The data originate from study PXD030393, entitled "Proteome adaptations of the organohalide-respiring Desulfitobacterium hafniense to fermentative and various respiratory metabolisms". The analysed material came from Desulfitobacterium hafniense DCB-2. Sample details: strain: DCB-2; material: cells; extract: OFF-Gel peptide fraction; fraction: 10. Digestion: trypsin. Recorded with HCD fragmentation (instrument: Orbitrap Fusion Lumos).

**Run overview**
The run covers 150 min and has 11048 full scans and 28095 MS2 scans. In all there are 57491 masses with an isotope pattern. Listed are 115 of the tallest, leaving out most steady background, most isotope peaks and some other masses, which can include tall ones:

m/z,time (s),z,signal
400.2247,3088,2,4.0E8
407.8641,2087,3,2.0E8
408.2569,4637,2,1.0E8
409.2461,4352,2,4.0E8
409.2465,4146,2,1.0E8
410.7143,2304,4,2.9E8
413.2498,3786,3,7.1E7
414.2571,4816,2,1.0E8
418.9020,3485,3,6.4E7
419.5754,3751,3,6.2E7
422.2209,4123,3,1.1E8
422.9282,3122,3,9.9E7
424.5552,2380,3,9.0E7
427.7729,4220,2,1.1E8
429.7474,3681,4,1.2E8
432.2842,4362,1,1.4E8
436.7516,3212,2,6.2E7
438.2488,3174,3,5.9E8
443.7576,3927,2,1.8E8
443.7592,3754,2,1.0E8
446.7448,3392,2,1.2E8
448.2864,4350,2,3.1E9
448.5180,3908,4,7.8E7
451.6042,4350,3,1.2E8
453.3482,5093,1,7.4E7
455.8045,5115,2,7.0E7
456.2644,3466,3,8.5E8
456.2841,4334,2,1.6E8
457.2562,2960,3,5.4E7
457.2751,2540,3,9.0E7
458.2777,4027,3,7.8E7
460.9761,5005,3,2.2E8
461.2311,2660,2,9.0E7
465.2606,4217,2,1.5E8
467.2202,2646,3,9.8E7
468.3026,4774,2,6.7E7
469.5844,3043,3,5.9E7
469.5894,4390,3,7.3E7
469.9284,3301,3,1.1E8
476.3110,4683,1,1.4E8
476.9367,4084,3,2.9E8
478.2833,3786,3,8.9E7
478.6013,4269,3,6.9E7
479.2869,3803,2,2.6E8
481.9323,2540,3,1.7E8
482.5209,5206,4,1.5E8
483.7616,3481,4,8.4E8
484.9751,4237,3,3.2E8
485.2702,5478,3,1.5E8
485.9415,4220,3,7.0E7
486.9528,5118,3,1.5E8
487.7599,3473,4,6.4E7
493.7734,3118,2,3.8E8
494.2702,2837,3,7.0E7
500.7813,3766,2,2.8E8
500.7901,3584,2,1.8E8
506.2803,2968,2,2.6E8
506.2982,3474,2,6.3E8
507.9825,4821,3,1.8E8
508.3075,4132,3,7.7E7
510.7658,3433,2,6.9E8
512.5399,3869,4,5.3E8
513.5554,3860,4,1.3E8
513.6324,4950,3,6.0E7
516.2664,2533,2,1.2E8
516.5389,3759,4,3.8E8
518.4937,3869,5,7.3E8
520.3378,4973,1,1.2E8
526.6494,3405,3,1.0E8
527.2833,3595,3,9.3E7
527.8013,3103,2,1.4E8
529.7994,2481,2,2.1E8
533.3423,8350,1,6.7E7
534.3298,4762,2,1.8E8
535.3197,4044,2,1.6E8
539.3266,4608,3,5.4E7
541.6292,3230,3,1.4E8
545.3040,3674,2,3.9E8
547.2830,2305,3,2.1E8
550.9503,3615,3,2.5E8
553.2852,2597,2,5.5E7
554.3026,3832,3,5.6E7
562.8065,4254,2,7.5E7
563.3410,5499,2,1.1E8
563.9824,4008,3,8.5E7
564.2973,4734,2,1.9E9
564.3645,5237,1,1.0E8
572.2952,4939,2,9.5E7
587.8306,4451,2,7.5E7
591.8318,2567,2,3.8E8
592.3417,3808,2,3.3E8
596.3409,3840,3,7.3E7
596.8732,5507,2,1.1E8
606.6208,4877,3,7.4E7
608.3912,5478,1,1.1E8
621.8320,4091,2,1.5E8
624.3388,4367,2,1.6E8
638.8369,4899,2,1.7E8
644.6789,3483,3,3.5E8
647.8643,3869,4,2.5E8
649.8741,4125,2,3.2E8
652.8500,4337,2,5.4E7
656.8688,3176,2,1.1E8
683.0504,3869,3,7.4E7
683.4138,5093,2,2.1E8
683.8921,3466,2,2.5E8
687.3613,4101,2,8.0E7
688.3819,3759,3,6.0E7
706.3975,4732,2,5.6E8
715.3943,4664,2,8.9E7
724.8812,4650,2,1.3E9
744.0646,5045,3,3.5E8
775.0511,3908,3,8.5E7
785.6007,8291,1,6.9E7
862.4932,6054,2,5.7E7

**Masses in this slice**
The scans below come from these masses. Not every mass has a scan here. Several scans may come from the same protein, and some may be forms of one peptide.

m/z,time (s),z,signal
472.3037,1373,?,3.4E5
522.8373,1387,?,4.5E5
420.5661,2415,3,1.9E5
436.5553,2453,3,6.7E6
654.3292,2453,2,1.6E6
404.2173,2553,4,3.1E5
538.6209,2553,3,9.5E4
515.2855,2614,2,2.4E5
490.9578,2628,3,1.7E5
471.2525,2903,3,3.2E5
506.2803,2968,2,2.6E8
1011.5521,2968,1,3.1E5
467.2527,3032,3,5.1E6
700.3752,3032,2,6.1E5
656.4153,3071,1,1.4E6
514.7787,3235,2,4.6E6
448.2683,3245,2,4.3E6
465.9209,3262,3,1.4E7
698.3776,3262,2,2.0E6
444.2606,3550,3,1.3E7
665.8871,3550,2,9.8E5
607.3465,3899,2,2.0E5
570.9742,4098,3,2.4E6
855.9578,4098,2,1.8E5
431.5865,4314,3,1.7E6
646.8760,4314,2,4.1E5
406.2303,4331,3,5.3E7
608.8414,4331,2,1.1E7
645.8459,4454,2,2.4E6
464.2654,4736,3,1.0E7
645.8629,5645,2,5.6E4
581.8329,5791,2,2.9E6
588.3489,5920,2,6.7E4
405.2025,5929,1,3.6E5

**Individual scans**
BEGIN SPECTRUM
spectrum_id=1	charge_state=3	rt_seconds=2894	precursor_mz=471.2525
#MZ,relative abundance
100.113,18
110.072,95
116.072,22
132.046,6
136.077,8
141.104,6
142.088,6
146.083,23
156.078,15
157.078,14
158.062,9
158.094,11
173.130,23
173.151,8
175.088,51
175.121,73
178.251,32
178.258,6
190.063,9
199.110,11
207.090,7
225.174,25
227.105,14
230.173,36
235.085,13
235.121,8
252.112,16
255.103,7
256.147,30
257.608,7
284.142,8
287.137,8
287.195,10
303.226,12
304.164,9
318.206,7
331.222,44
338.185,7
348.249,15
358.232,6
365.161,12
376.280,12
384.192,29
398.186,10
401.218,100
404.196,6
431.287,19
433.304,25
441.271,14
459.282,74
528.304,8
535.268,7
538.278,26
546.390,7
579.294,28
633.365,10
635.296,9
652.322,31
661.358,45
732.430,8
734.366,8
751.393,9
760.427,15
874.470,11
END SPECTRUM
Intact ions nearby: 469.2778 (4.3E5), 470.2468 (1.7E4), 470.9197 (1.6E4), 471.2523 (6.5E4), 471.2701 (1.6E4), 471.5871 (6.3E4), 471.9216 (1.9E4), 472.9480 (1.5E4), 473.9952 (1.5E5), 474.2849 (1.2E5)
Sequences that fit:
* (tmt)-TQW(ox)VNHPER [probable]
Protein: Molybdopterin oxidoreductase (Dhaf_3471, B8FQ28)
Peaks accounted for:
175.121 y1
304.164 y2
401.218 y3
538.278 y4
652.322 y5
751.393 y6
331.222 b1
459.282 b2
661.358 b3
760.427 b4
874.470 b5
158.094 y1-NH3
287.137 y2-NH3
384.192 y3-NH3
635.296 y5-NH3
734.366 y6-NH3
441.271 b2-H2O
303.226 a1
431.287 a2
633.365 a3
732.430 a4
199.110 PE-CO internal
227.105 PE internal
235.121 HP internal
252.112 NH internal
110.072 immonium H
230.173 tag ion

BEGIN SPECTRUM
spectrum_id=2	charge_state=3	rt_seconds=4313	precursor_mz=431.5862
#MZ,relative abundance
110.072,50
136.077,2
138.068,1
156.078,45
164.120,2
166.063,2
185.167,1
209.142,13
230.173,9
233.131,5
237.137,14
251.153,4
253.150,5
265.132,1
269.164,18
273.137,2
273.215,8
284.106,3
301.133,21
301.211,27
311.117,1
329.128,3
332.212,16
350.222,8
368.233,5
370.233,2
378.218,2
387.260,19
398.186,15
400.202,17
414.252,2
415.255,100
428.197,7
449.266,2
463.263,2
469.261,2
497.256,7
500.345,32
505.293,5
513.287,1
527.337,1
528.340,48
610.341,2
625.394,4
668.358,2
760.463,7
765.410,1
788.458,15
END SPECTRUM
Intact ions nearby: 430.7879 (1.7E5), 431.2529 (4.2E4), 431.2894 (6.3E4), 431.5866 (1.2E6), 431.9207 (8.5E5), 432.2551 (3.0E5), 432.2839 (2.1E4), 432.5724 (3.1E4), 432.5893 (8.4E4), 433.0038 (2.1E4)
Sequences that fit:
* (tmt)-ANLPYHVIH [confident]
Protein: FAD-dependent pyridine nucleotide-disulphide oxidoreductase (Dhaf_1505, B8FP32)
Peaks accounted for:
156.078 y1
269.164 y2
368.233 y3
505.293 y4
253.150 y4++
668.358 y5
765.410 y6
301.211 b1
415.255 b2
528.340 b3
625.394 b4
788.458 b5
463.263 b6++
138.068 y1-H2O
251.153 y2-H2O
350.222 y3-H2O
273.215 a1
387.260 a2
500.345 a3
760.463 a5
209.142 HV-CO internal
237.137 HV internal
273.137 YH-CO internal
301.133 YH internal
398.186 PYH internal
400.202 YHV internal
497.256 PYHV internal
513.287 YHVI internal
610.341 PYHVI internal
110.072 immonium H
136.077 immonium Y
230.173 tag ion

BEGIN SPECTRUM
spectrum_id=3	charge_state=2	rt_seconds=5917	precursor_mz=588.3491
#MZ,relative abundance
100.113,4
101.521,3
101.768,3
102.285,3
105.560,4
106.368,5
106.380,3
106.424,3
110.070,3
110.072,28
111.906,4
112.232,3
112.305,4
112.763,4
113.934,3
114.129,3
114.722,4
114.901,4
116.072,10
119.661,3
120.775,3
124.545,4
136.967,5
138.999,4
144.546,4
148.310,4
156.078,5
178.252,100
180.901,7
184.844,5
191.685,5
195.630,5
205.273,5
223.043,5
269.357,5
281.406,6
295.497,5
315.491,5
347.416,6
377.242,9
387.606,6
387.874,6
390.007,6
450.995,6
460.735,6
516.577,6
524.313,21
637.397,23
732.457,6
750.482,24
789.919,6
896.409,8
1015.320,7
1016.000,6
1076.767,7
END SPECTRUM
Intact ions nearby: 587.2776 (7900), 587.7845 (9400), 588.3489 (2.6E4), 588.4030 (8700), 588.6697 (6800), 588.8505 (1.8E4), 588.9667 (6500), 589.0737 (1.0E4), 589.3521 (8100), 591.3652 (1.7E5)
Sequences that fit: not identified

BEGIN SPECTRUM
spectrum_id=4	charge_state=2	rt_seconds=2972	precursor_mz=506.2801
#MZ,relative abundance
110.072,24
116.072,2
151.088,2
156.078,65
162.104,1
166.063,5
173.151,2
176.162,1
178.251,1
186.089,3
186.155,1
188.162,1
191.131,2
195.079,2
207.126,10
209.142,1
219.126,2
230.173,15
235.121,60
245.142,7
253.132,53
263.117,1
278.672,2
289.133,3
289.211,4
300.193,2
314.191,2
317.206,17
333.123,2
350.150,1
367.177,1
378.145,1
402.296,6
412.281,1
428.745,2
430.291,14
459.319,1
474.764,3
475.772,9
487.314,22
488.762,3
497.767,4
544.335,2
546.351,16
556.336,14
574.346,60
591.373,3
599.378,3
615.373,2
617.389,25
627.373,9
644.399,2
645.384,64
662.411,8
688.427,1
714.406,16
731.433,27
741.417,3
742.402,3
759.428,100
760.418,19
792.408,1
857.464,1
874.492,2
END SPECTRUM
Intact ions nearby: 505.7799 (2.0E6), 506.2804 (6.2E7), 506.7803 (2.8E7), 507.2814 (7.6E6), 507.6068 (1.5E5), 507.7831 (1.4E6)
Sequences that fit:
* (tmt)-SLGSANPH [confident]
Protein: Small ribosomal subunit protein uS5 (rpsE, B8G1Y3)
Peaks accounted for:
156.078 y1
253.132 y2
367.177 y3
317.206 b1
430.291 b2
487.314 b3
574.346 b4
645.384 b5
759.428 b6
235.121 y2-H2O
350.150 y3-NH3
412.281 b2-H2O
556.336 b4-H2O
627.373 b5-H2O
741.417 b6-H2O
742.402 b6-NH3
289.211 a1
402.296 a2
459.319 a3
546.351 a4
617.389 a5
731.433 a6
497.767 parent-NH3++
186.089 AN internal
110.072 immonium H
230.173 tag ion

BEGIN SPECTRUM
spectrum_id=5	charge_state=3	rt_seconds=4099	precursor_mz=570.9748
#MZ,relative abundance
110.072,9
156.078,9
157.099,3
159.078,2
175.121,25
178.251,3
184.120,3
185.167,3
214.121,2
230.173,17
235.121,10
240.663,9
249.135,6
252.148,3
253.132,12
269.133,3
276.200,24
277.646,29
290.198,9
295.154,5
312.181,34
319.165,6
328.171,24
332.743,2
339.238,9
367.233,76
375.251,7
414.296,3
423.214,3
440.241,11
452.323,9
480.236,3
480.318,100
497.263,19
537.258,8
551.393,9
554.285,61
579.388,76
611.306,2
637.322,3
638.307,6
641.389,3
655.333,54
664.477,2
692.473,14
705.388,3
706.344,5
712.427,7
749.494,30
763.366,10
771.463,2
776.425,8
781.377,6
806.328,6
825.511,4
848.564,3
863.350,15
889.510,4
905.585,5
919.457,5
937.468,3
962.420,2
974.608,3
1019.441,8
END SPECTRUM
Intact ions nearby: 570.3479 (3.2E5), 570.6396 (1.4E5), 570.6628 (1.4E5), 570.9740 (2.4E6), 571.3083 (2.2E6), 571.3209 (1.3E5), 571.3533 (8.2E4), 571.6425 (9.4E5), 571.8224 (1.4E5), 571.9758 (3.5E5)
Sequences that fit:
* (tmt)-HLVIGVGC(triox)TGGQHR [probable]
Protein: Nucleotide-binding protein Dhaf_4722 (Dhaf_4722, B8FYW5)
Peaks accounted for:
175.121 y1
312.181 y2
440.241 y3
497.263 y4
249.135 y4++
554.285 y5
277.646 y5++
655.333 y6
328.171 y6++
806.328 y7
863.350 y8
962.420 y9
1019.441 y10
367.233 b1
184.120 b1++
480.318 b2
240.663 b2++
579.388 b3
290.198 b3++
692.473 b4
749.494 b5
375.251 b5++
848.564 b6
905.585 b7
295.154 y2-NH3
423.214 y3-NH3
480.236 y4-NH3
537.258 y5-NH3
269.133 y5-NH3++
637.322 y6-H2O
638.307 y6-NH3
319.165 y6-H2O++
339.238 a1
452.323 a2
551.393 a3
664.477 a4
157.099 GV internal
159.078 TG internal
214.121 GVG internal
110.072 immonium H
230.173 tag ion

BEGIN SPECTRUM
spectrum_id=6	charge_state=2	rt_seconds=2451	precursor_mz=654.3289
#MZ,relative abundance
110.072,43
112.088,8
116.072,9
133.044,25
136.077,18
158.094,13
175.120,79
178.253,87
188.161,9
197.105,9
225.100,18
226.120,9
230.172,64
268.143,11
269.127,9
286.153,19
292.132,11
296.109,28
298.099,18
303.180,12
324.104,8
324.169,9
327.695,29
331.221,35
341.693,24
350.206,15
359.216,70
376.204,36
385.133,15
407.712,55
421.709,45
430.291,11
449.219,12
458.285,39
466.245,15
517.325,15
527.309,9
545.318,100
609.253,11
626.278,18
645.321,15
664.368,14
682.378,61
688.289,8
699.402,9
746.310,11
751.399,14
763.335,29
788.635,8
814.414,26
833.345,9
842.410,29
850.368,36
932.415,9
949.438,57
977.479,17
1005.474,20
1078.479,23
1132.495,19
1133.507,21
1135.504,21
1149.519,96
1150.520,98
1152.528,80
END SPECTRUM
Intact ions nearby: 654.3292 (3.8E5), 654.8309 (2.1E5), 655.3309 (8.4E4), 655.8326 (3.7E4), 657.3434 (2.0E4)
Sequences that fit:
* (tmt)-EVSHC(cam)YQR [confident]
Protein: siroheme decarboxylase (Dhaf_3349, B8G2L7)
Peaks accounted for:
175.120 y1
303.180 y2
466.245 y3
626.278 y4
763.335 y5
850.368 y6
949.438 y7
359.216 b1
458.285 b2
545.318 b3
682.378 b4
341.693 b4++
842.410 b5
421.709 b5++
1005.474 b6
158.094 y1-NH3
286.153 y2-NH3
449.219 y3-NH3
609.253 y4-NH3
746.310 y5-NH3
833.345 y6-NH3
932.415 y7-NH3
527.309 b3-H2O
664.368 b4-H2O
331.221 a1
430.291 a2
517.325 a3
814.414 a5
977.479 a6
645.321 parent-H2O++
197.105 SH-CO internal
225.100 SH internal
292.132 YQ internal
296.109 C(cam)Y-CO internal
298.099 HC(cam) internal
324.104 C(cam)Y internal
324.169 VSH internal
385.133 SHC(cam) internal
110.072 immonium H
112.088 immonium R-NH3
133.044 immonium C(cam)
136.077 immonium Y
230.172 tag ion

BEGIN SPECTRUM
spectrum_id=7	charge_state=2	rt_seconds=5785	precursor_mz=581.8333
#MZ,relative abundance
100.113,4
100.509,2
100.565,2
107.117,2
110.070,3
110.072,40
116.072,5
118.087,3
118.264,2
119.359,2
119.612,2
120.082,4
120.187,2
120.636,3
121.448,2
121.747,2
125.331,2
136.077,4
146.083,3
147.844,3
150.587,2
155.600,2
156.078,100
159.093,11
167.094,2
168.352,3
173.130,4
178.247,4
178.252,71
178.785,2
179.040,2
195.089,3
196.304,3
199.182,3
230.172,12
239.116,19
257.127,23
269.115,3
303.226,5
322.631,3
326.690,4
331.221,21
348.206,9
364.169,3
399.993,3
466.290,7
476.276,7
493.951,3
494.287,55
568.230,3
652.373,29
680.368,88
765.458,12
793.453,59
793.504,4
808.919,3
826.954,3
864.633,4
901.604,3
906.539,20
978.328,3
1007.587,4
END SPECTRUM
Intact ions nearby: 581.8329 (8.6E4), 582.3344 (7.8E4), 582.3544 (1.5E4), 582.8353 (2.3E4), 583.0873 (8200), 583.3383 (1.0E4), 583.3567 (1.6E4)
Sequences that fit:
* (tmt)-TYWLLTH [confident]
Protein: Carboxyl-terminal protease (Dhaf_4427, B8FVN0)
Peaks accounted for:
156.078 y1
257.127 y2
331.221 b1
494.287 b2
680.368 b3
793.453 b4
906.539 b5
1007.587 b6
239.116 y2-H2O
476.276 b2-H2O
303.226 a1
466.290 a2
652.373 a3
765.458 a4
110.072 immonium H
136.077 immonium Y
159.093 immonium W
230.172 tag ion

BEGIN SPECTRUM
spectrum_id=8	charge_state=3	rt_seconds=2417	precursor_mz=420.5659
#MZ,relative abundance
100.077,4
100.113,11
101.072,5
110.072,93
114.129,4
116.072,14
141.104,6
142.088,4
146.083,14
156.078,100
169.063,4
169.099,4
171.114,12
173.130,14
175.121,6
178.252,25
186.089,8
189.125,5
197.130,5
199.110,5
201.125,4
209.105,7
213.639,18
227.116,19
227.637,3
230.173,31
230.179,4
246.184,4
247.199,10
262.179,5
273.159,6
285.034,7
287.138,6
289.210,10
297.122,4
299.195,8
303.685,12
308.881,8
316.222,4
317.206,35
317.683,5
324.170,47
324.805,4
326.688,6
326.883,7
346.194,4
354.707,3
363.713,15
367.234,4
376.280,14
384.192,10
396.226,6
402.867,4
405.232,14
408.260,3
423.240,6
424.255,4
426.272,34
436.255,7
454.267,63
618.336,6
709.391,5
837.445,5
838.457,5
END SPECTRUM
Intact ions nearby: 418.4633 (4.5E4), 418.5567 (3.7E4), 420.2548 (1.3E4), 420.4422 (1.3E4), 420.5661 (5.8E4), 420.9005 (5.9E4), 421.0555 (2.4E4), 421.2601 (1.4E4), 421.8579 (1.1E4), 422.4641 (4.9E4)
Sequences that fit:
* (tmt)-SHPTGQVPAH [confident]
Protein: Replication-associated recombination protein A (Dhaf_3583, B8FQR3)
Peaks accounted for:
156.078 y1
227.116 y2
324.170 y3
423.240 y4
317.206 b1
454.267 b2
227.637 b2++
326.688 b4++
709.391 b5
837.445 b6
209.105 y2-H2O
436.255 b2-H2O
317.683 b4-H2O++
346.194 b5-H2O++
289.210 a1
426.272 a2
141.104 PA-CO internal
169.099 PA internal
171.114 PT-CO internal
186.089 GQ internal
197.130 VP internal
199.110 PT internal
287.138 TGQ internal
384.192 PTGQ internal
396.226 QVPA internal
101.072 immonium Q
110.072 immonium H
230.173 tag ion

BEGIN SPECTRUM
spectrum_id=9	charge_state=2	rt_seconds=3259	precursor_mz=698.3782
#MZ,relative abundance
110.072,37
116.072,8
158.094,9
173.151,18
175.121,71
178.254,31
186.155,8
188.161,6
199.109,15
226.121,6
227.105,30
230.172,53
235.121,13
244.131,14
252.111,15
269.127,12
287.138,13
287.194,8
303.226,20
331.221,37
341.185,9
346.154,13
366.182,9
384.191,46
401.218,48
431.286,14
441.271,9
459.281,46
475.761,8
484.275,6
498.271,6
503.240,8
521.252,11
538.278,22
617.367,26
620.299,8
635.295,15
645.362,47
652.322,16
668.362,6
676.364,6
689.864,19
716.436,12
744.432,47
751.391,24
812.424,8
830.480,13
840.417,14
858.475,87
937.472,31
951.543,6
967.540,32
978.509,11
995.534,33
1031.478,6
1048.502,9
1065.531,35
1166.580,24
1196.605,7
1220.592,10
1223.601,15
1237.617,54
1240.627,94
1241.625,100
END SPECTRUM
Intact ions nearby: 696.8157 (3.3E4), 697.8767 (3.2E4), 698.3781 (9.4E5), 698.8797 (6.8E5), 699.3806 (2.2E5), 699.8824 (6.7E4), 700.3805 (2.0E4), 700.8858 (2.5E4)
Relative to scan 1, this peptide measures about 15.99 Da lighter. Shared peaks include that scan's b1, b2, y1, y3, y4, y5 and y6. Moved by the same mass: that scan's b3 to 645.362, b4 to 744.432, b5 to 858.475.
Sequences that fit:
* (tmt)-TQWVNHPER [confident]
Protein: Molybdopterin oxidoreductase (Dhaf_3471, B8FQ28)
Peaks accounted for:
175.121 y1
401.218 y3
538.278 y4
652.322 y5
751.391 y6
937.472 y7
1065.531 y8
331.221 b1
459.281 b2
645.362 b3
744.432 b4
858.475 b5
995.534 b6
498.271 b6++
158.094 y1-NH3
287.138 y2-NH3
384.191 y3-NH3
521.252 y4-NH3
635.295 y5-NH3
1048.502 y8-NH3
441.271 b2-H2O
978.509 b6-NH3
303.226 a1
431.286 a2
617.367 a3
716.436 a4
830.480 a5
967.540 a6
689.864 parent-NH3++
199.109 PE-CO internal
227.105 PE internal
235.121 HP internal
252.111 NH internal
110.072 immonium H
230.172 tag ion

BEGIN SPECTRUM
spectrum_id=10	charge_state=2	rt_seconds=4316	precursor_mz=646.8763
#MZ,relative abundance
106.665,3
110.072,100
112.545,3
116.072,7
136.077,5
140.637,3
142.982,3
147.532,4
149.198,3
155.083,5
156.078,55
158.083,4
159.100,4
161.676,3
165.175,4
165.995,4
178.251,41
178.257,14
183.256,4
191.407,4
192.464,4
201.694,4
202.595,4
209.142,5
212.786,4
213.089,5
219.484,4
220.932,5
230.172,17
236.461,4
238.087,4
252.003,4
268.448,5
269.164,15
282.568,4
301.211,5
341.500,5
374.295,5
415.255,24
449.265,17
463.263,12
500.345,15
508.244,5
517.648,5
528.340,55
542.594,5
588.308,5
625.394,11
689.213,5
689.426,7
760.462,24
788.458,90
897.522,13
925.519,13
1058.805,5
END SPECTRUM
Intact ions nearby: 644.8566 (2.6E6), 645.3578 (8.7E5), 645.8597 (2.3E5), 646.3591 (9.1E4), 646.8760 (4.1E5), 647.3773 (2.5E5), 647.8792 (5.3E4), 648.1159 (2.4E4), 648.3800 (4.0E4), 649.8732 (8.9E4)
Same neutral mass as scan 2, at another charge and at about the same time. Recurring here: scan 2's b1, b2, b3, b4, b5, b6++, y1 and y2.
Sequences that fit:
* (tmt)-ANLPYHVIH [confident]
Protein: FAD-dependent pyridine nucleotide-disulphide oxidoreductase (Dhaf_1505, B8FP32)
Peaks accounted for:
156.078 y1
269.164 y2
301.211 b1
415.255 b2
528.340 b3
625.394 b4
788.458 b5
925.519 b6
463.263 b6++
500.345 a3
760.462 a5
897.522 a6
110.072 immonium H
136.077 immonium Y
230.172 tag ion

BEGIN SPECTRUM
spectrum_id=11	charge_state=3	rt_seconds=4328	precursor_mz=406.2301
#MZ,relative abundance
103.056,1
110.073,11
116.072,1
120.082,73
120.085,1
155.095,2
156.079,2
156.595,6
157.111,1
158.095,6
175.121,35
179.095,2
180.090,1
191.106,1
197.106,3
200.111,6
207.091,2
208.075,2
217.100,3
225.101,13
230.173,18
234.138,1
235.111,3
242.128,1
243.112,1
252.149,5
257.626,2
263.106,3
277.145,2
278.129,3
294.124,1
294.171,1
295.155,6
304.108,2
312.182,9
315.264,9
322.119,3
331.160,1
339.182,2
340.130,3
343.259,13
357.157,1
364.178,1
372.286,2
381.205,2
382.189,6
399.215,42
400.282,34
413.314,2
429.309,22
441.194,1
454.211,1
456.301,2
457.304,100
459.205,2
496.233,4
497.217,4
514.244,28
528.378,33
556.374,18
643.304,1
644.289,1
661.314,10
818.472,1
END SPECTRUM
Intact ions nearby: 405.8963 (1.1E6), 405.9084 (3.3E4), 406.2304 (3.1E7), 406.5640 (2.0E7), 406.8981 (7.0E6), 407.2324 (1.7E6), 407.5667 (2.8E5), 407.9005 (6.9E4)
Sequences that fit:
* (tmt)-LGGVFDSHR [confident]
Protein: siroheme decarboxylase (Dhaf_3349, B8G2L7)
Peaks accounted for:
175.121 y1
312.182 y2
156.595 y2++
399.215 y3
200.111 y3++
514.244 y4
257.626 y4++
661.314 y5
331.160 y5++
343.259 b1
400.282 b2
457.304 b3
556.374 b4
818.472 b6
157.111 y1-H2O
158.095 y1-NH3
294.171 y2-H2O
295.155 y2-NH3
381.205 y3-H2O
382.189 y3-NH3
191.106 y3-H2O++
496.233 y4-H2O
497.217 y4-NH3
643.304 y5-H2O
644.289 y5-NH3
315.264 a1
372.286 a2
429.309 a3
528.378 a4
197.106 SH-CO internal
207.091 SH-H2O internal
225.101 SH internal
235.111 FD-CO internal
263.106 FD internal
322.119 DSH-H2O internal
340.130 DSH internal
110.073 immonium H
120.082 immonium F
230.173 tag ion

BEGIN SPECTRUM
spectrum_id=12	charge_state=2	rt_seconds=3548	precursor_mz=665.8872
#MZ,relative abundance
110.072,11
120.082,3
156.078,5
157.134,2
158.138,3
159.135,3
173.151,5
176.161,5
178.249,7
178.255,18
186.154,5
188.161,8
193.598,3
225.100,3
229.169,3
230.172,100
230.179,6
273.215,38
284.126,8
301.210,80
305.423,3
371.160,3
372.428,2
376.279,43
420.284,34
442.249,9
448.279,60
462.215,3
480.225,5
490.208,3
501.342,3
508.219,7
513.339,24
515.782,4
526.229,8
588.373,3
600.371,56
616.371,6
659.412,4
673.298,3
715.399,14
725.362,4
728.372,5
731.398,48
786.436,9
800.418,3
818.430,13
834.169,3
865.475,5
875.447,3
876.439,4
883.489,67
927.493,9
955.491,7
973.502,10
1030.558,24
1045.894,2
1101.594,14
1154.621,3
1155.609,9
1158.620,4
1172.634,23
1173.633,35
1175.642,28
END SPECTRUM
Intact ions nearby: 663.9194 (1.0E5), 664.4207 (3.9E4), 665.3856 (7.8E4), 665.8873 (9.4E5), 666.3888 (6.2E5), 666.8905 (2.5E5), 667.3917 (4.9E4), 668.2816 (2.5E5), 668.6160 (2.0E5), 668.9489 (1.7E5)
Sequences that fit:
* (tmt)-AFPADSHK(tmt) [confident]
Protein: Molybdenum ABC transporter, periplasmic molybdate-binding protein (Dhaf_4560, B8FWR3)
Peaks accounted for:
376.279 y1
513.339 y2
600.371 y3
715.399 y4
786.436 y5
883.489 y6
442.249 y6++
1030.558 y7
515.782 y7++
301.210 b1
448.279 b2
616.371 b4
731.398 b5
818.430 b6
955.491 b7
865.475 y6-H2O
800.418 b6-H2O
273.215 a1
420.284 a2
588.373 a4
927.493 a7
225.100 SH internal
284.126 PAD internal
371.160 PADS internal
508.219 PADSH internal
110.072 immonium H
120.082 immonium F
230.172 tag ion

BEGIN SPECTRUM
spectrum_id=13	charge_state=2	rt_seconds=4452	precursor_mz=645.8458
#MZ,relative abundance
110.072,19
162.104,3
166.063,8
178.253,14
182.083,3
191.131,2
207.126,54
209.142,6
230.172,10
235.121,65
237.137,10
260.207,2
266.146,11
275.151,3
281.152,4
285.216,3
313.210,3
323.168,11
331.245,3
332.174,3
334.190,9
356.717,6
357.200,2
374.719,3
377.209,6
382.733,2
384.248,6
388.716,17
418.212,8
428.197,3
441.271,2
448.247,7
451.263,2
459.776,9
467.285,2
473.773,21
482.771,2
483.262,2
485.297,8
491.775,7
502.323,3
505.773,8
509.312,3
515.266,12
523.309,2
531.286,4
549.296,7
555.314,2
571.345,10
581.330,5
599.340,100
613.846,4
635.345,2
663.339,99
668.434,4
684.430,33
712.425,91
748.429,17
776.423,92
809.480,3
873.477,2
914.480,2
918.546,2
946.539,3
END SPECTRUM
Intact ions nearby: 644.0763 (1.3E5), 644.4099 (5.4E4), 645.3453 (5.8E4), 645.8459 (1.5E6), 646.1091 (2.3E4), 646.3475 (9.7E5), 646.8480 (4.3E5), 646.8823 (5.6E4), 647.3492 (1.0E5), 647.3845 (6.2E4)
Sequences that fit:
* (tmt)-M(ox)ATNLPHVY [confident]
Protein: FAD-dependent pyridine nucleotide-disulphide oxidoreductase (Dhaf_1505, B8FP32)
Peaks accounted for:
182.083 y1
281.152 y2
418.212 y3
515.266 y4
914.480 y8
377.209 b1
448.247 b2
549.296 b3
663.339 b4
776.423 b5
873.477 b6
505.773 b7++
384.248 b2-CH4SO
485.297 b3-CH4SO
531.286 b3-H2O
599.340 b4-CH4SO
712.425 b5-CH4SO
809.480 b6-CH4SO
946.539 b7-CH4SO
635.345 a4
748.429 a5
613.846 parent-CH4SO++
334.190 PHV internal
110.072 immonium H
230.172 tag ion

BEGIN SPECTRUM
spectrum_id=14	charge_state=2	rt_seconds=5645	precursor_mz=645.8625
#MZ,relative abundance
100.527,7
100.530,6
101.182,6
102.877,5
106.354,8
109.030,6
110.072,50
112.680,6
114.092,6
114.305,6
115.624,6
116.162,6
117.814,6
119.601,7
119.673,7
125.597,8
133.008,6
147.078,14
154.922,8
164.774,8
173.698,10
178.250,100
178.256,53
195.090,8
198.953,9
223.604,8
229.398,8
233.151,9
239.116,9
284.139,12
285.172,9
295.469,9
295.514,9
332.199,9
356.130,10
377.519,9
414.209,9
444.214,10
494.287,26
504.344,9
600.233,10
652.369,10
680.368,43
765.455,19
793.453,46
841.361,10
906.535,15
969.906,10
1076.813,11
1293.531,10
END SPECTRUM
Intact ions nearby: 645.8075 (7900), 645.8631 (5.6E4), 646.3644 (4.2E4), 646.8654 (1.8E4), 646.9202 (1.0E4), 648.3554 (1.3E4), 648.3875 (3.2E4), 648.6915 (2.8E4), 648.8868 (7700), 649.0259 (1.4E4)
Against scan 7, this peptide measures about 128.06 Da heavier. The peaks in common include scan 7's b2, b3, b4 and b5. Shifted by that mass: scan 7's y1 to 284.139 (y2 here).
Sequences that fit:
* (tmt)-TYWLLTHQ [confident]
Protein: Carboxyl-terminal protease (Dhaf_4427, B8FVN0)
Peaks accounted for:
147.078 y1
284.139 y2
494.287 b2
680.368 b3
793.453 b4
906.535 b5
652.369 a3
765.455 a4
110.072 immonium H

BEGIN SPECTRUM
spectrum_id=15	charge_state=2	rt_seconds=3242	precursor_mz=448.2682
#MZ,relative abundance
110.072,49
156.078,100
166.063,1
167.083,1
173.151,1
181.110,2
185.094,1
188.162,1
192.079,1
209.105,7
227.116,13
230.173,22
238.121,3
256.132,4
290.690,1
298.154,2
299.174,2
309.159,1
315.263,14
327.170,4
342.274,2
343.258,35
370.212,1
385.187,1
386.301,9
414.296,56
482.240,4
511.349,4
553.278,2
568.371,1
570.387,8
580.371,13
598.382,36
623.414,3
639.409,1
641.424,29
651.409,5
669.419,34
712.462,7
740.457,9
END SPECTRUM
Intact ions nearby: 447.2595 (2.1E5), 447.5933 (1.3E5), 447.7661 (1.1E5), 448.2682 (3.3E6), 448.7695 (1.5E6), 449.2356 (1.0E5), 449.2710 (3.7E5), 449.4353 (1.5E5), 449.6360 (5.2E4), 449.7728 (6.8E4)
Sequences that fit:
* (tmt)-LAPSAAH [confident]
Protein: Binding-protein-dependent transport systems inner membrane component (Dhaf_1273, B8G212)
Peaks accounted for:
156.078 y1
227.116 y2
298.154 y3
385.187 y4
482.240 y5
553.278 y6
343.258 b1
414.296 b2
511.349 b3
598.382 b4
669.419 b5
740.457 b6
209.105 y2-H2O
580.371 b4-H2O
651.409 b5-H2O
315.263 a1
386.301 a2
570.387 a4
641.424 a5
712.462 a6
167.083 PS-H2O internal
185.094 PS internal
238.121 APS-H2O internal
256.132 APS internal
327.170 APSA internal
110.072 immonium H
230.173 tag ion

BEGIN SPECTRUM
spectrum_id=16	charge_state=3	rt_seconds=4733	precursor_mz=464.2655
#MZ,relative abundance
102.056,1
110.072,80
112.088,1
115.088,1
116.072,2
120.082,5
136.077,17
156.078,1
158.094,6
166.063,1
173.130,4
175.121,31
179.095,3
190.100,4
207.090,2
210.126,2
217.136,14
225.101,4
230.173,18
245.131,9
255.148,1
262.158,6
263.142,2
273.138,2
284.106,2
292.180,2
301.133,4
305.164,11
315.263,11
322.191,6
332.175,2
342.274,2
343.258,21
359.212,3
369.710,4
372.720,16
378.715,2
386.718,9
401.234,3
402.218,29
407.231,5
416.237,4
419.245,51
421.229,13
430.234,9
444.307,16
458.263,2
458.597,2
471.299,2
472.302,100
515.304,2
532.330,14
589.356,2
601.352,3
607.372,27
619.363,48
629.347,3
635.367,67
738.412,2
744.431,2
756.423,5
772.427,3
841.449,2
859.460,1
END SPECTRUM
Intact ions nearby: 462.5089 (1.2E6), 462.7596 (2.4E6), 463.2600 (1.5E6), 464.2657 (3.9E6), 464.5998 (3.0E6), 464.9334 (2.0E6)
Sequences that fit:
* (tmt)-IEYHSIPFR [confident]
Protein: Bacterial Pleckstrin homology domain-containing protein (Dhaf_2968, B8FYR8)
Peaks accounted for:
175.121 y1
322.191 y2
419.245 y3
210.126 y3++
532.330 y4
619.363 y5
756.423 y6
378.715 y6++
343.258 b1
472.302 b2
635.367 b3
772.427 b4
386.718 b4++
859.460 b5
430.234 b5++
158.094 y1-NH3
305.164 y2-NH3
401.234 y3-H2O
402.218 y3-NH3
515.304 y4-NH3
601.352 y5-H2O
738.412 y6-H2O
369.710 y6-H2O++
841.449 b5-H2O
421.229 b5-H2O++
315.263 a1
444.307 a2
607.372 a3
744.431 a4
458.263 parent-H2O+++
207.090 HS-H2O internal
217.136 PF-CO internal
225.101 HS internal
245.131 PF internal
273.138 YH-CO internal
301.133 YH internal
102.056 immonium E
110.072 immonium H
112.088 immonium R-NH3
120.082 immonium F
136.077 immonium Y
230.173 tag ion
458.597 parent-H2O+++ M+1

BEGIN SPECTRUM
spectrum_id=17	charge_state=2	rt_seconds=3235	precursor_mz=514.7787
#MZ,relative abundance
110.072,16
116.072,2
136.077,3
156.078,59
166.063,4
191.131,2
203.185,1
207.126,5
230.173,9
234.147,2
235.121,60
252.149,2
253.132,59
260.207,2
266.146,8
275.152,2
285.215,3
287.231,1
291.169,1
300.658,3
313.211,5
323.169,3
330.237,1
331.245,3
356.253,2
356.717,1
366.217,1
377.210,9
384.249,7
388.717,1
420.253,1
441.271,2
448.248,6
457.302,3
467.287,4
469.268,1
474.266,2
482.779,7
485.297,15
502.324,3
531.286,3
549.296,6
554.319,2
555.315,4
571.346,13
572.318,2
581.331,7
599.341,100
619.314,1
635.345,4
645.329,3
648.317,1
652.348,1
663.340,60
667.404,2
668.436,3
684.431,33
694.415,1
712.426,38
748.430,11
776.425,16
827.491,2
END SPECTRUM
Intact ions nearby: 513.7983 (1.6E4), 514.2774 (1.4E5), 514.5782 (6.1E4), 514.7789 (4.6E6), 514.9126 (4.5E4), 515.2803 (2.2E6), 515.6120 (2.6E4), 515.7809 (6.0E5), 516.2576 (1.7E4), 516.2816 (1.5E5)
Compared with scan 13, the neutral mass is about 262.13 Da lighter. Recurring here: that scan's b1, b2, b3, b4 and b5. Shifted by that mass: scan 13's y3 to 156.078 (y1 here), y4 to 253.132 (y2 here), y8 to 652.348 (y6 here).
Sequences that fit:
* (tmt)-M(ox)ATNLPH [confident]
Protein: FAD-dependent pyridine nucleotide-disulphide oxidoreductase (Dhaf_1505, B8FP32)
Peaks accounted for:
156.078 y1
253.132 y2
366.217 y3
652.348 y6
377.210 b1
448.248 b2
549.296 b3
663.340 b4
776.425 b5
235.121 y2-H2O
384.249 b2-CH4SO
485.297 b3-CH4SO
531.286 b3-H2O
599.341 b4-CH4SO
645.329 b4-H2O
712.426 b5-CH4SO
420.253 a2
635.345 a4
748.430 a5
482.779 parent-CH4SO++
110.072 immonium H
230.173 tag ion

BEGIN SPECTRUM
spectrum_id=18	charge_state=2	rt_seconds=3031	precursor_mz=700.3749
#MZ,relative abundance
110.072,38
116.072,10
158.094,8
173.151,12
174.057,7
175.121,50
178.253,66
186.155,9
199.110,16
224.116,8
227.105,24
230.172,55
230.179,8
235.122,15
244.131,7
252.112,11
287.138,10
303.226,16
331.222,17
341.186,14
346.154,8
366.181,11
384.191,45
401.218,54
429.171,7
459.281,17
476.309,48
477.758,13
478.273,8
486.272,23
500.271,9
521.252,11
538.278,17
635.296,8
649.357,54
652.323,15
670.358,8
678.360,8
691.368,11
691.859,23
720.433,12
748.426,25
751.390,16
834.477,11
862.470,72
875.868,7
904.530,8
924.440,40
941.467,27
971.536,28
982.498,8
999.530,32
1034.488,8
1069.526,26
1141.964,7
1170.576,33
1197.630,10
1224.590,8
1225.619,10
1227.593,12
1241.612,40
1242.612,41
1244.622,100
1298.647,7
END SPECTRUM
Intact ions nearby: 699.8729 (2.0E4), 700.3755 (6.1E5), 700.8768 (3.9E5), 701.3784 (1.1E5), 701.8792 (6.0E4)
Against scan 9, the neutral mass is about 3.99 Da heavier. Recurring here: scan 9's b1, b2, y1, y3, y4, y5 and y6. Shifted by that mass, divided by the ion's charge: scan 9's b3 to 649.357, b4 to 748.426, b5 to 862.470, b6 to 999.530, b6++ to 500.271.
Sequences that fit:
* (tmt)-TQW(kyn)VNHPER [probable]
Protein: Molybdopterin oxidoreductase (Dhaf_3471, B8FQ28)
Peaks accounted for:
175.121 y1
401.218 y3
538.278 y4
652.323 y5
751.390 y6
941.467 y7
1069.526 y8
331.222 b1
459.281 b2
649.357 b3
748.426 b4
862.470 b5
999.530 b6
500.271 b6++
1225.619 b8
158.094 y1-NH3
287.138 y2-NH3
384.191 y3-NH3
521.252 y4-NH3
635.296 y5-NH3
924.440 y7-NH3
982.498 b6-NH3
303.226 a1
720.433 a4
834.477 a5
971.536 a6
1197.630 a8
691.368 parent-H2O++
691.859 parent-NH3++
199.110 PE-CO internal
224.116 NH-CO internal
227.105 PE internal
235.122 HP internal
252.112 NH internal
110.072 immonium H
230.172 tag ion

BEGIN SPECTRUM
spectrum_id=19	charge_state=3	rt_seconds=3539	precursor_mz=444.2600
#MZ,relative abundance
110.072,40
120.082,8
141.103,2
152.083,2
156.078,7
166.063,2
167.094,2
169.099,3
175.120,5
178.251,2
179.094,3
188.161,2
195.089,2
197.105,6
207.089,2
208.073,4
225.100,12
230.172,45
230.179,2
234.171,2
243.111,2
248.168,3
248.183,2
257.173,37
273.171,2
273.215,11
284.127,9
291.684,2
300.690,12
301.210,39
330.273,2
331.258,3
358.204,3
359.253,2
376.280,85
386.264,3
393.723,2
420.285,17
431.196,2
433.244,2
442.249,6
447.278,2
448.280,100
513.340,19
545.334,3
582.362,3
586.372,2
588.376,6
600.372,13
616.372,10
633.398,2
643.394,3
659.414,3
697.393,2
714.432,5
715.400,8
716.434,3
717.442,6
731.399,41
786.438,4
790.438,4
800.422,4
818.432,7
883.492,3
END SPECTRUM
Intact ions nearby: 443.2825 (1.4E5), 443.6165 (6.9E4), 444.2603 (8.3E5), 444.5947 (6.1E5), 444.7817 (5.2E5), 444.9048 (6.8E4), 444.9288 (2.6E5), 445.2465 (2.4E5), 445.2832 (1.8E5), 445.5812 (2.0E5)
The same neutral mass as scan 12, at another charge and at about the same time. Shared peaks include that scan's b6, y1, y2, y3, y4, y5, y6 and y6++.
Sequences that fit:
* (tmt)-AFPADSHK(tmt) [confident]
Protein: Molybdenum ABC transporter, periplasmic molybdate-binding protein (Dhaf_4560, B8FWR3)
Peaks accounted for:
376.280 y1
513.340 y2
257.173 y2++
600.372 y3
300.690 y3++
715.400 y4
358.204 y4++
786.438 y5
393.723 y5++
883.492 y6
442.249 y6++
301.210 b1
448.280 b2
545.334 b3
616.372 b4
731.399 b5
818.432 b6
359.253 y1-NH3
582.362 y3-H2O
291.684 y3-H2O++
697.393 y4-H2O
433.244 y6-H2O++
800.422 b6-H2O
273.215 a1
420.285 a2
588.376 a4
790.438 a6
141.103 PA-CO internal
169.099 PA internal
197.105 SH-CO internal
207.089 SH-H2O internal
225.100 SH internal
284.127 PAD internal
431.196 FPAD internal
110.072 immonium H
120.082 immonium F
230.172 tag ion

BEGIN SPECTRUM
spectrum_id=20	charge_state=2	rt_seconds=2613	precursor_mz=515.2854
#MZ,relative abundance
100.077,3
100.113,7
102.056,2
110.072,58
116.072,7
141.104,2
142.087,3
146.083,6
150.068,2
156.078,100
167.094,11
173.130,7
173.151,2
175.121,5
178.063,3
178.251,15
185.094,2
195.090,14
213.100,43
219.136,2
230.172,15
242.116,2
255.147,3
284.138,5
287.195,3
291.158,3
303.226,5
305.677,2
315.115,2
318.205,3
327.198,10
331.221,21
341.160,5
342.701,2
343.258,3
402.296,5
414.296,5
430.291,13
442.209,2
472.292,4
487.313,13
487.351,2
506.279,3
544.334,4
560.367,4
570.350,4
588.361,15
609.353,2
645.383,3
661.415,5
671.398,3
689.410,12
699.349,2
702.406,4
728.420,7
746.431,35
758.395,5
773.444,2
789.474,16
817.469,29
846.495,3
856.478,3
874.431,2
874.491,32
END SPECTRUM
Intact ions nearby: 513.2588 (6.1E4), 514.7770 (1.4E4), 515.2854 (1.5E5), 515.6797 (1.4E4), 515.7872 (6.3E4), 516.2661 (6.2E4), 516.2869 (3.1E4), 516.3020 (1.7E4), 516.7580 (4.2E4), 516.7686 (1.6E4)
Sequences that fit:
* (tmt)-TVGTTGAGH [confident]
Protein: Carboxyl-terminal protease (Dhaf_4427, B8FVN0)
Peaks accounted for:
156.078 y1
213.100 y2
284.138 y3
341.160 y4
442.209 y5
699.349 y8
331.221 b1
430.291 b2
487.313 b3
588.361 b4
689.410 b5
746.431 b6
817.469 b7
874.491 b8
195.090 y2-H2O
570.350 b4-H2O
671.398 b5-H2O
728.420 b6-H2O
856.478 b8-H2O
303.226 a1
402.296 a2
560.367 a4
661.415 a5
789.474 a7
846.495 a8
506.279 parent-H2O++
110.072 immonium H
230.172 tag ion

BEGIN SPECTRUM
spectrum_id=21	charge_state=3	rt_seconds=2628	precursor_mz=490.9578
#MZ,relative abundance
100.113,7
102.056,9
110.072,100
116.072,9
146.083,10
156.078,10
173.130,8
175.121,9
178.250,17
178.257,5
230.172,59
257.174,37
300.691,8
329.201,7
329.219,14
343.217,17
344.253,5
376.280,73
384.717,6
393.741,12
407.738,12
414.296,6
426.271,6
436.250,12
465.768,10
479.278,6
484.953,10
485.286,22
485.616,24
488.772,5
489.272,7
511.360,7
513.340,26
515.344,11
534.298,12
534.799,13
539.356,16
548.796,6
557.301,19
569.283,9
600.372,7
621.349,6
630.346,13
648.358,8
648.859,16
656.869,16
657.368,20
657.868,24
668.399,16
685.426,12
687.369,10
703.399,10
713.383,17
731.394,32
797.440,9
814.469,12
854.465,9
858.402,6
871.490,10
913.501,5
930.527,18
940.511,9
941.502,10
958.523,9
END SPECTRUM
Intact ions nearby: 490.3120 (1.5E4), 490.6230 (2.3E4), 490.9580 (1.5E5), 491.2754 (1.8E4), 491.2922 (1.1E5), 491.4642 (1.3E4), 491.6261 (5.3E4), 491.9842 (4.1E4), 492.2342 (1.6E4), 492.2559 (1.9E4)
Sequences that fit:
* (tmt)-RDELQSHK(tmt) [probable]
Protein: Chromosome partition protein Smc (smc, Q24U48)
Peaks accounted for:
376.280 y1
513.340 y2
257.174 y2++
600.372 y3
300.691 y3++
630.346 b3
871.490 b5
436.250 b5++
958.523 b6
534.298 y7-H2O++
854.465 b5-NH3
940.511 b6-H2O
941.502 b6-NH3
930.527 a6
484.953 parent-H2O+++
485.286 parent-NH3+++
102.056 immonium E
110.072 immonium H
230.172 tag ion
485.616 parent-NH3+++ M+1
534.799 y7-H2O++ M+1

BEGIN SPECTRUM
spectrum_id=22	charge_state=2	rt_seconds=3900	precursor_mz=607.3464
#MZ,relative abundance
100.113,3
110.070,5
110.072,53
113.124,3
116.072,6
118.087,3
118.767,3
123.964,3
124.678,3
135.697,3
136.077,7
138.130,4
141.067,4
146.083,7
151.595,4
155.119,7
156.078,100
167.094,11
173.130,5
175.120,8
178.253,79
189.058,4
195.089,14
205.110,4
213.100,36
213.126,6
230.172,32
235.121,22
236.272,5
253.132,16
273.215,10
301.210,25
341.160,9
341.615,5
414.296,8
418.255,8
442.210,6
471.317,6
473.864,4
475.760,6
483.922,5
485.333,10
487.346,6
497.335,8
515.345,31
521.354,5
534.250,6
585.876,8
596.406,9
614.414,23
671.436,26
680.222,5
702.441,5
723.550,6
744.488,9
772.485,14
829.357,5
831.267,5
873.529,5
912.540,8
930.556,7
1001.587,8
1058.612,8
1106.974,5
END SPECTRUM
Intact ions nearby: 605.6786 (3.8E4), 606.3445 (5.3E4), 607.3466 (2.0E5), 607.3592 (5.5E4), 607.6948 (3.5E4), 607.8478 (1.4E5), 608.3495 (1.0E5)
Against scan 20, this peptide measures about 184.12 Da heavier. The peaks in common include scan 20's y1, y2, y4 and y5. Moved by the same mass: that scan's b1 to 515.345 (b3 here), b2 to 614.414 (b4 here), b3 to 671.436 (b5 here), b4 to 772.485 (b6 here), b5 to 873.529 (b7 here).
Sequences that fit:
* (tmt)-ALTVGTTGAGH [confident]
Protein: Carboxyl-terminal protease (Dhaf_4427, B8FVN0)
Peaks accounted for:
156.078 y1
213.100 y2
341.160 y4
442.210 y5
301.210 b1
414.296 b2
515.345 b3
614.414 b4
671.436 b5
772.485 b6
873.529 b7
930.556 b8
1001.587 b9
1058.612 b10
195.089 y2-H2O
497.335 b3-H2O
596.406 b4-H2O
912.540 b8-H2O
273.215 a1
487.346 a3
744.488 a6
110.072 immonium H
230.172 tag ion

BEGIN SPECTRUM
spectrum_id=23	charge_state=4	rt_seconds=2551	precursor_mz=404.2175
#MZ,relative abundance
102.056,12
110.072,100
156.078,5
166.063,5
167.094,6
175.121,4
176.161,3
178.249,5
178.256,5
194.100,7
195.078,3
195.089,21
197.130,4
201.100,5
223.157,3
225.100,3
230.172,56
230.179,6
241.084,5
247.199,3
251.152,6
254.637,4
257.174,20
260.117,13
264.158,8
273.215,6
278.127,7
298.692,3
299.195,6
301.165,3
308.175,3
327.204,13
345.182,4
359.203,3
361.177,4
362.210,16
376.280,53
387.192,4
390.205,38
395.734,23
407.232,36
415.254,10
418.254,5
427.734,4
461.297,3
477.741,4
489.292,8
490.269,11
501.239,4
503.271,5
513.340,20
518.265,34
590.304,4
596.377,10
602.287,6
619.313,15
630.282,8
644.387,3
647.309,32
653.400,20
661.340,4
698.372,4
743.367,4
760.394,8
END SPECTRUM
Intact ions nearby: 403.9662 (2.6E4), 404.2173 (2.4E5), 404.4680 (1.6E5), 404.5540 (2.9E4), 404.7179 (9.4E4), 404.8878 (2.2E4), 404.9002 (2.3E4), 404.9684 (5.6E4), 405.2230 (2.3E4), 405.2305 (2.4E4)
Sequences that fit:
* (tmt)-C(cam)QEIHGM(ox)HK(tmt) [confident]
Protein: Fumarate reductase/succinate dehydrogenase flavoprotein domain protein (Dhaf_0232, B8G0N1)
Peaks accounted for:
376.280 y1
513.340 y2
257.174 y2++
359.203 y4++
427.734 y5++
390.205 b1
518.265 b2
647.309 b3
760.394 b4
477.741 b6++
596.377 y3-CH4SO
653.400 y4-CH4SO
327.204 y4-CH4SO++
395.734 y5-CH4SO++
501.239 b2-NH3
630.282 b3-NH3
743.367 b4-NH3
362.210 a1
490.269 a2
619.313 a3
167.094 HG-CO internal
195.089 HG internal
223.157 IH-CO internal
251.152 IH internal
308.175 IHG internal
102.056 immonium E
110.072 immonium H
230.172 tag ion

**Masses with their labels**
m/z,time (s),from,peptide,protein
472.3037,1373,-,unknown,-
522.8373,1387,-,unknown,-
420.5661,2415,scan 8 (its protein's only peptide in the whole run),(tmt)-SHPTGQVPAH,Replication-associated recombination protein A (B8FQR3) (rests on one peptide)
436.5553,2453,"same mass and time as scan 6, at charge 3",(tmt)-EVSHC(cam)YQR,siroheme decarboxylase (B8G2L7)
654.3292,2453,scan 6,(tmt)-EVSHC(cam)YQR,siroheme decarboxylase (B8G2L7)
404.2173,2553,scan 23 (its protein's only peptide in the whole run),(tmt)-C(cam)QEIHGM(ox)HK(tmt),Fumarate reductase/succinate dehydrogenase flavoprotein domain protein (B8G0N1) (rests on one peptide)
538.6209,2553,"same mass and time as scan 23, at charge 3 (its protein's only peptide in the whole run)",(tmt)-C(cam)QEIHGM(ox)HK(tmt),Fumarate reductase/succinate dehydrogenase flavoprotein domain protein (B8G0N1) (rests on one peptide)
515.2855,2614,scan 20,(tmt)-TVGTTGAGH,Carboxyl-terminal protease (B8FVN0)
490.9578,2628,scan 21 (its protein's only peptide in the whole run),(tmt)-RDELQSHK(tmt),smc (rests on one peptide)
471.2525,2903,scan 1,(tmt)-TQW(ox)VNHPER,Molybdopterin oxidoreductase (B8FQ28)
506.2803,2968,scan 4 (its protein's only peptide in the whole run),(tmt)-SLGSANPH,rpsE (rests on one peptide)
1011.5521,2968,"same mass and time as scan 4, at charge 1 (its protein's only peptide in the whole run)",(tmt)-SLGSANPH,rpsE (rests on one peptide)
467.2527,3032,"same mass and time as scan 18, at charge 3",(tmt)-TQW(kyn)VNHPER,Molybdopterin oxidoreductase (B8FQ28)
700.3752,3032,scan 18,(tmt)-TQW(kyn)VNHPER,Molybdopterin oxidoreductase (B8FQ28)
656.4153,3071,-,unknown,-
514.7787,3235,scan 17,(tmt)-M(ox)ATNLPH,FAD-dependent pyridine nucleotide-disulphide oxidoreductase (B8FP32)
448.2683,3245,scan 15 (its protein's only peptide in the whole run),(tmt)-LAPSAAH,Binding-protein-dependent transport systems inner membrane component (B8G212) (rests on one peptide)
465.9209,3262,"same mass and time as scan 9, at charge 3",(tmt)-TQWVNHPER,Molybdopterin oxidoreductase (B8FQ28)
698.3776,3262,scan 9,(tmt)-TQWVNHPER,Molybdopterin oxidoreductase (B8FQ28)
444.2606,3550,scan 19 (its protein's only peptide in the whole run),(tmt)-AFPADSHK(tmt),"Molybdenum ABC transporter, periplasmic molybdate-binding protein (B8FWR3) (rests on one peptide)"
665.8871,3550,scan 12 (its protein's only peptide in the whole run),(tmt)-AFPADSHK(tmt),"Molybdenum ABC transporter, periplasmic molybdate-binding protein (B8FWR3) (rests on one peptide)"
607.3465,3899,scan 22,(tmt)-ALTVGTTGAGH,Carboxyl-terminal protease (B8FVN0)
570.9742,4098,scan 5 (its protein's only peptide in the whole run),(tmt)-HLVIGVGC(triox)TGGQHR,Dhaf_4722 (rests on one peptide)
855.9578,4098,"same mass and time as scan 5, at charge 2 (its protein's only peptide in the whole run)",(tmt)-HLVIGVGC(triox)TGGQHR,Dhaf_4722 (rests on one peptide)
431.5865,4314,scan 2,(tmt)-ANLPYHVIH,FAD-dependent pyridine nucleotide-disulphide oxidoreductase (B8FP32)
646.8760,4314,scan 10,(tmt)-ANLPYHVIH,FAD-dependent pyridine nucleotide-disulphide oxidoreductase (B8FP32)
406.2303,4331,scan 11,(tmt)-LGGVFDSHR,siroheme decarboxylase (B8G2L7)
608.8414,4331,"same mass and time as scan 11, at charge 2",(tmt)-LGGVFDSHR,siroheme decarboxylase (B8G2L7)
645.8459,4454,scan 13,(tmt)-M(ox)ATNLPHVY,FAD-dependent pyridine nucleotide-disulphide oxidoreductase (B8FP32)
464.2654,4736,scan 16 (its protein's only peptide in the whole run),(tmt)-IEYHSIPFR,Bacterial Pleckstrin homology domain-containing protein (B8FYR8) (rests on one peptide)
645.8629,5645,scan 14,(tmt)-TYWLLTHQ,Carboxyl-terminal protease (B8FVN0)
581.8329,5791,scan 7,(tmt)-TYWLLTH,Carboxyl-terminal protease (B8FVN0)
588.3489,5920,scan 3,unknown,-
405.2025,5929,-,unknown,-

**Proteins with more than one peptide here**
- Scans 2, 10, 13 and 17: 3 peptides of FAD-dependent pyridine nucleotide-disulphide oxidoreductase (Dhaf_1505, B8FP32). These scans cover residues 272-280 and 352-360 of its 581 residues.
- Scans 6 and 11: 2 peptides of siroheme decarboxylase (Dhaf_3349, B8G2L7). These scans cover residues 53-61 and 270-277 of its 337 residues.
- Scans 7, 14, 20 and 22: 4 peptides of Carboxyl-terminal protease (Dhaf_4427, B8FVN0). These scans cover residues 523-530 and 544-554 of its 554 residues.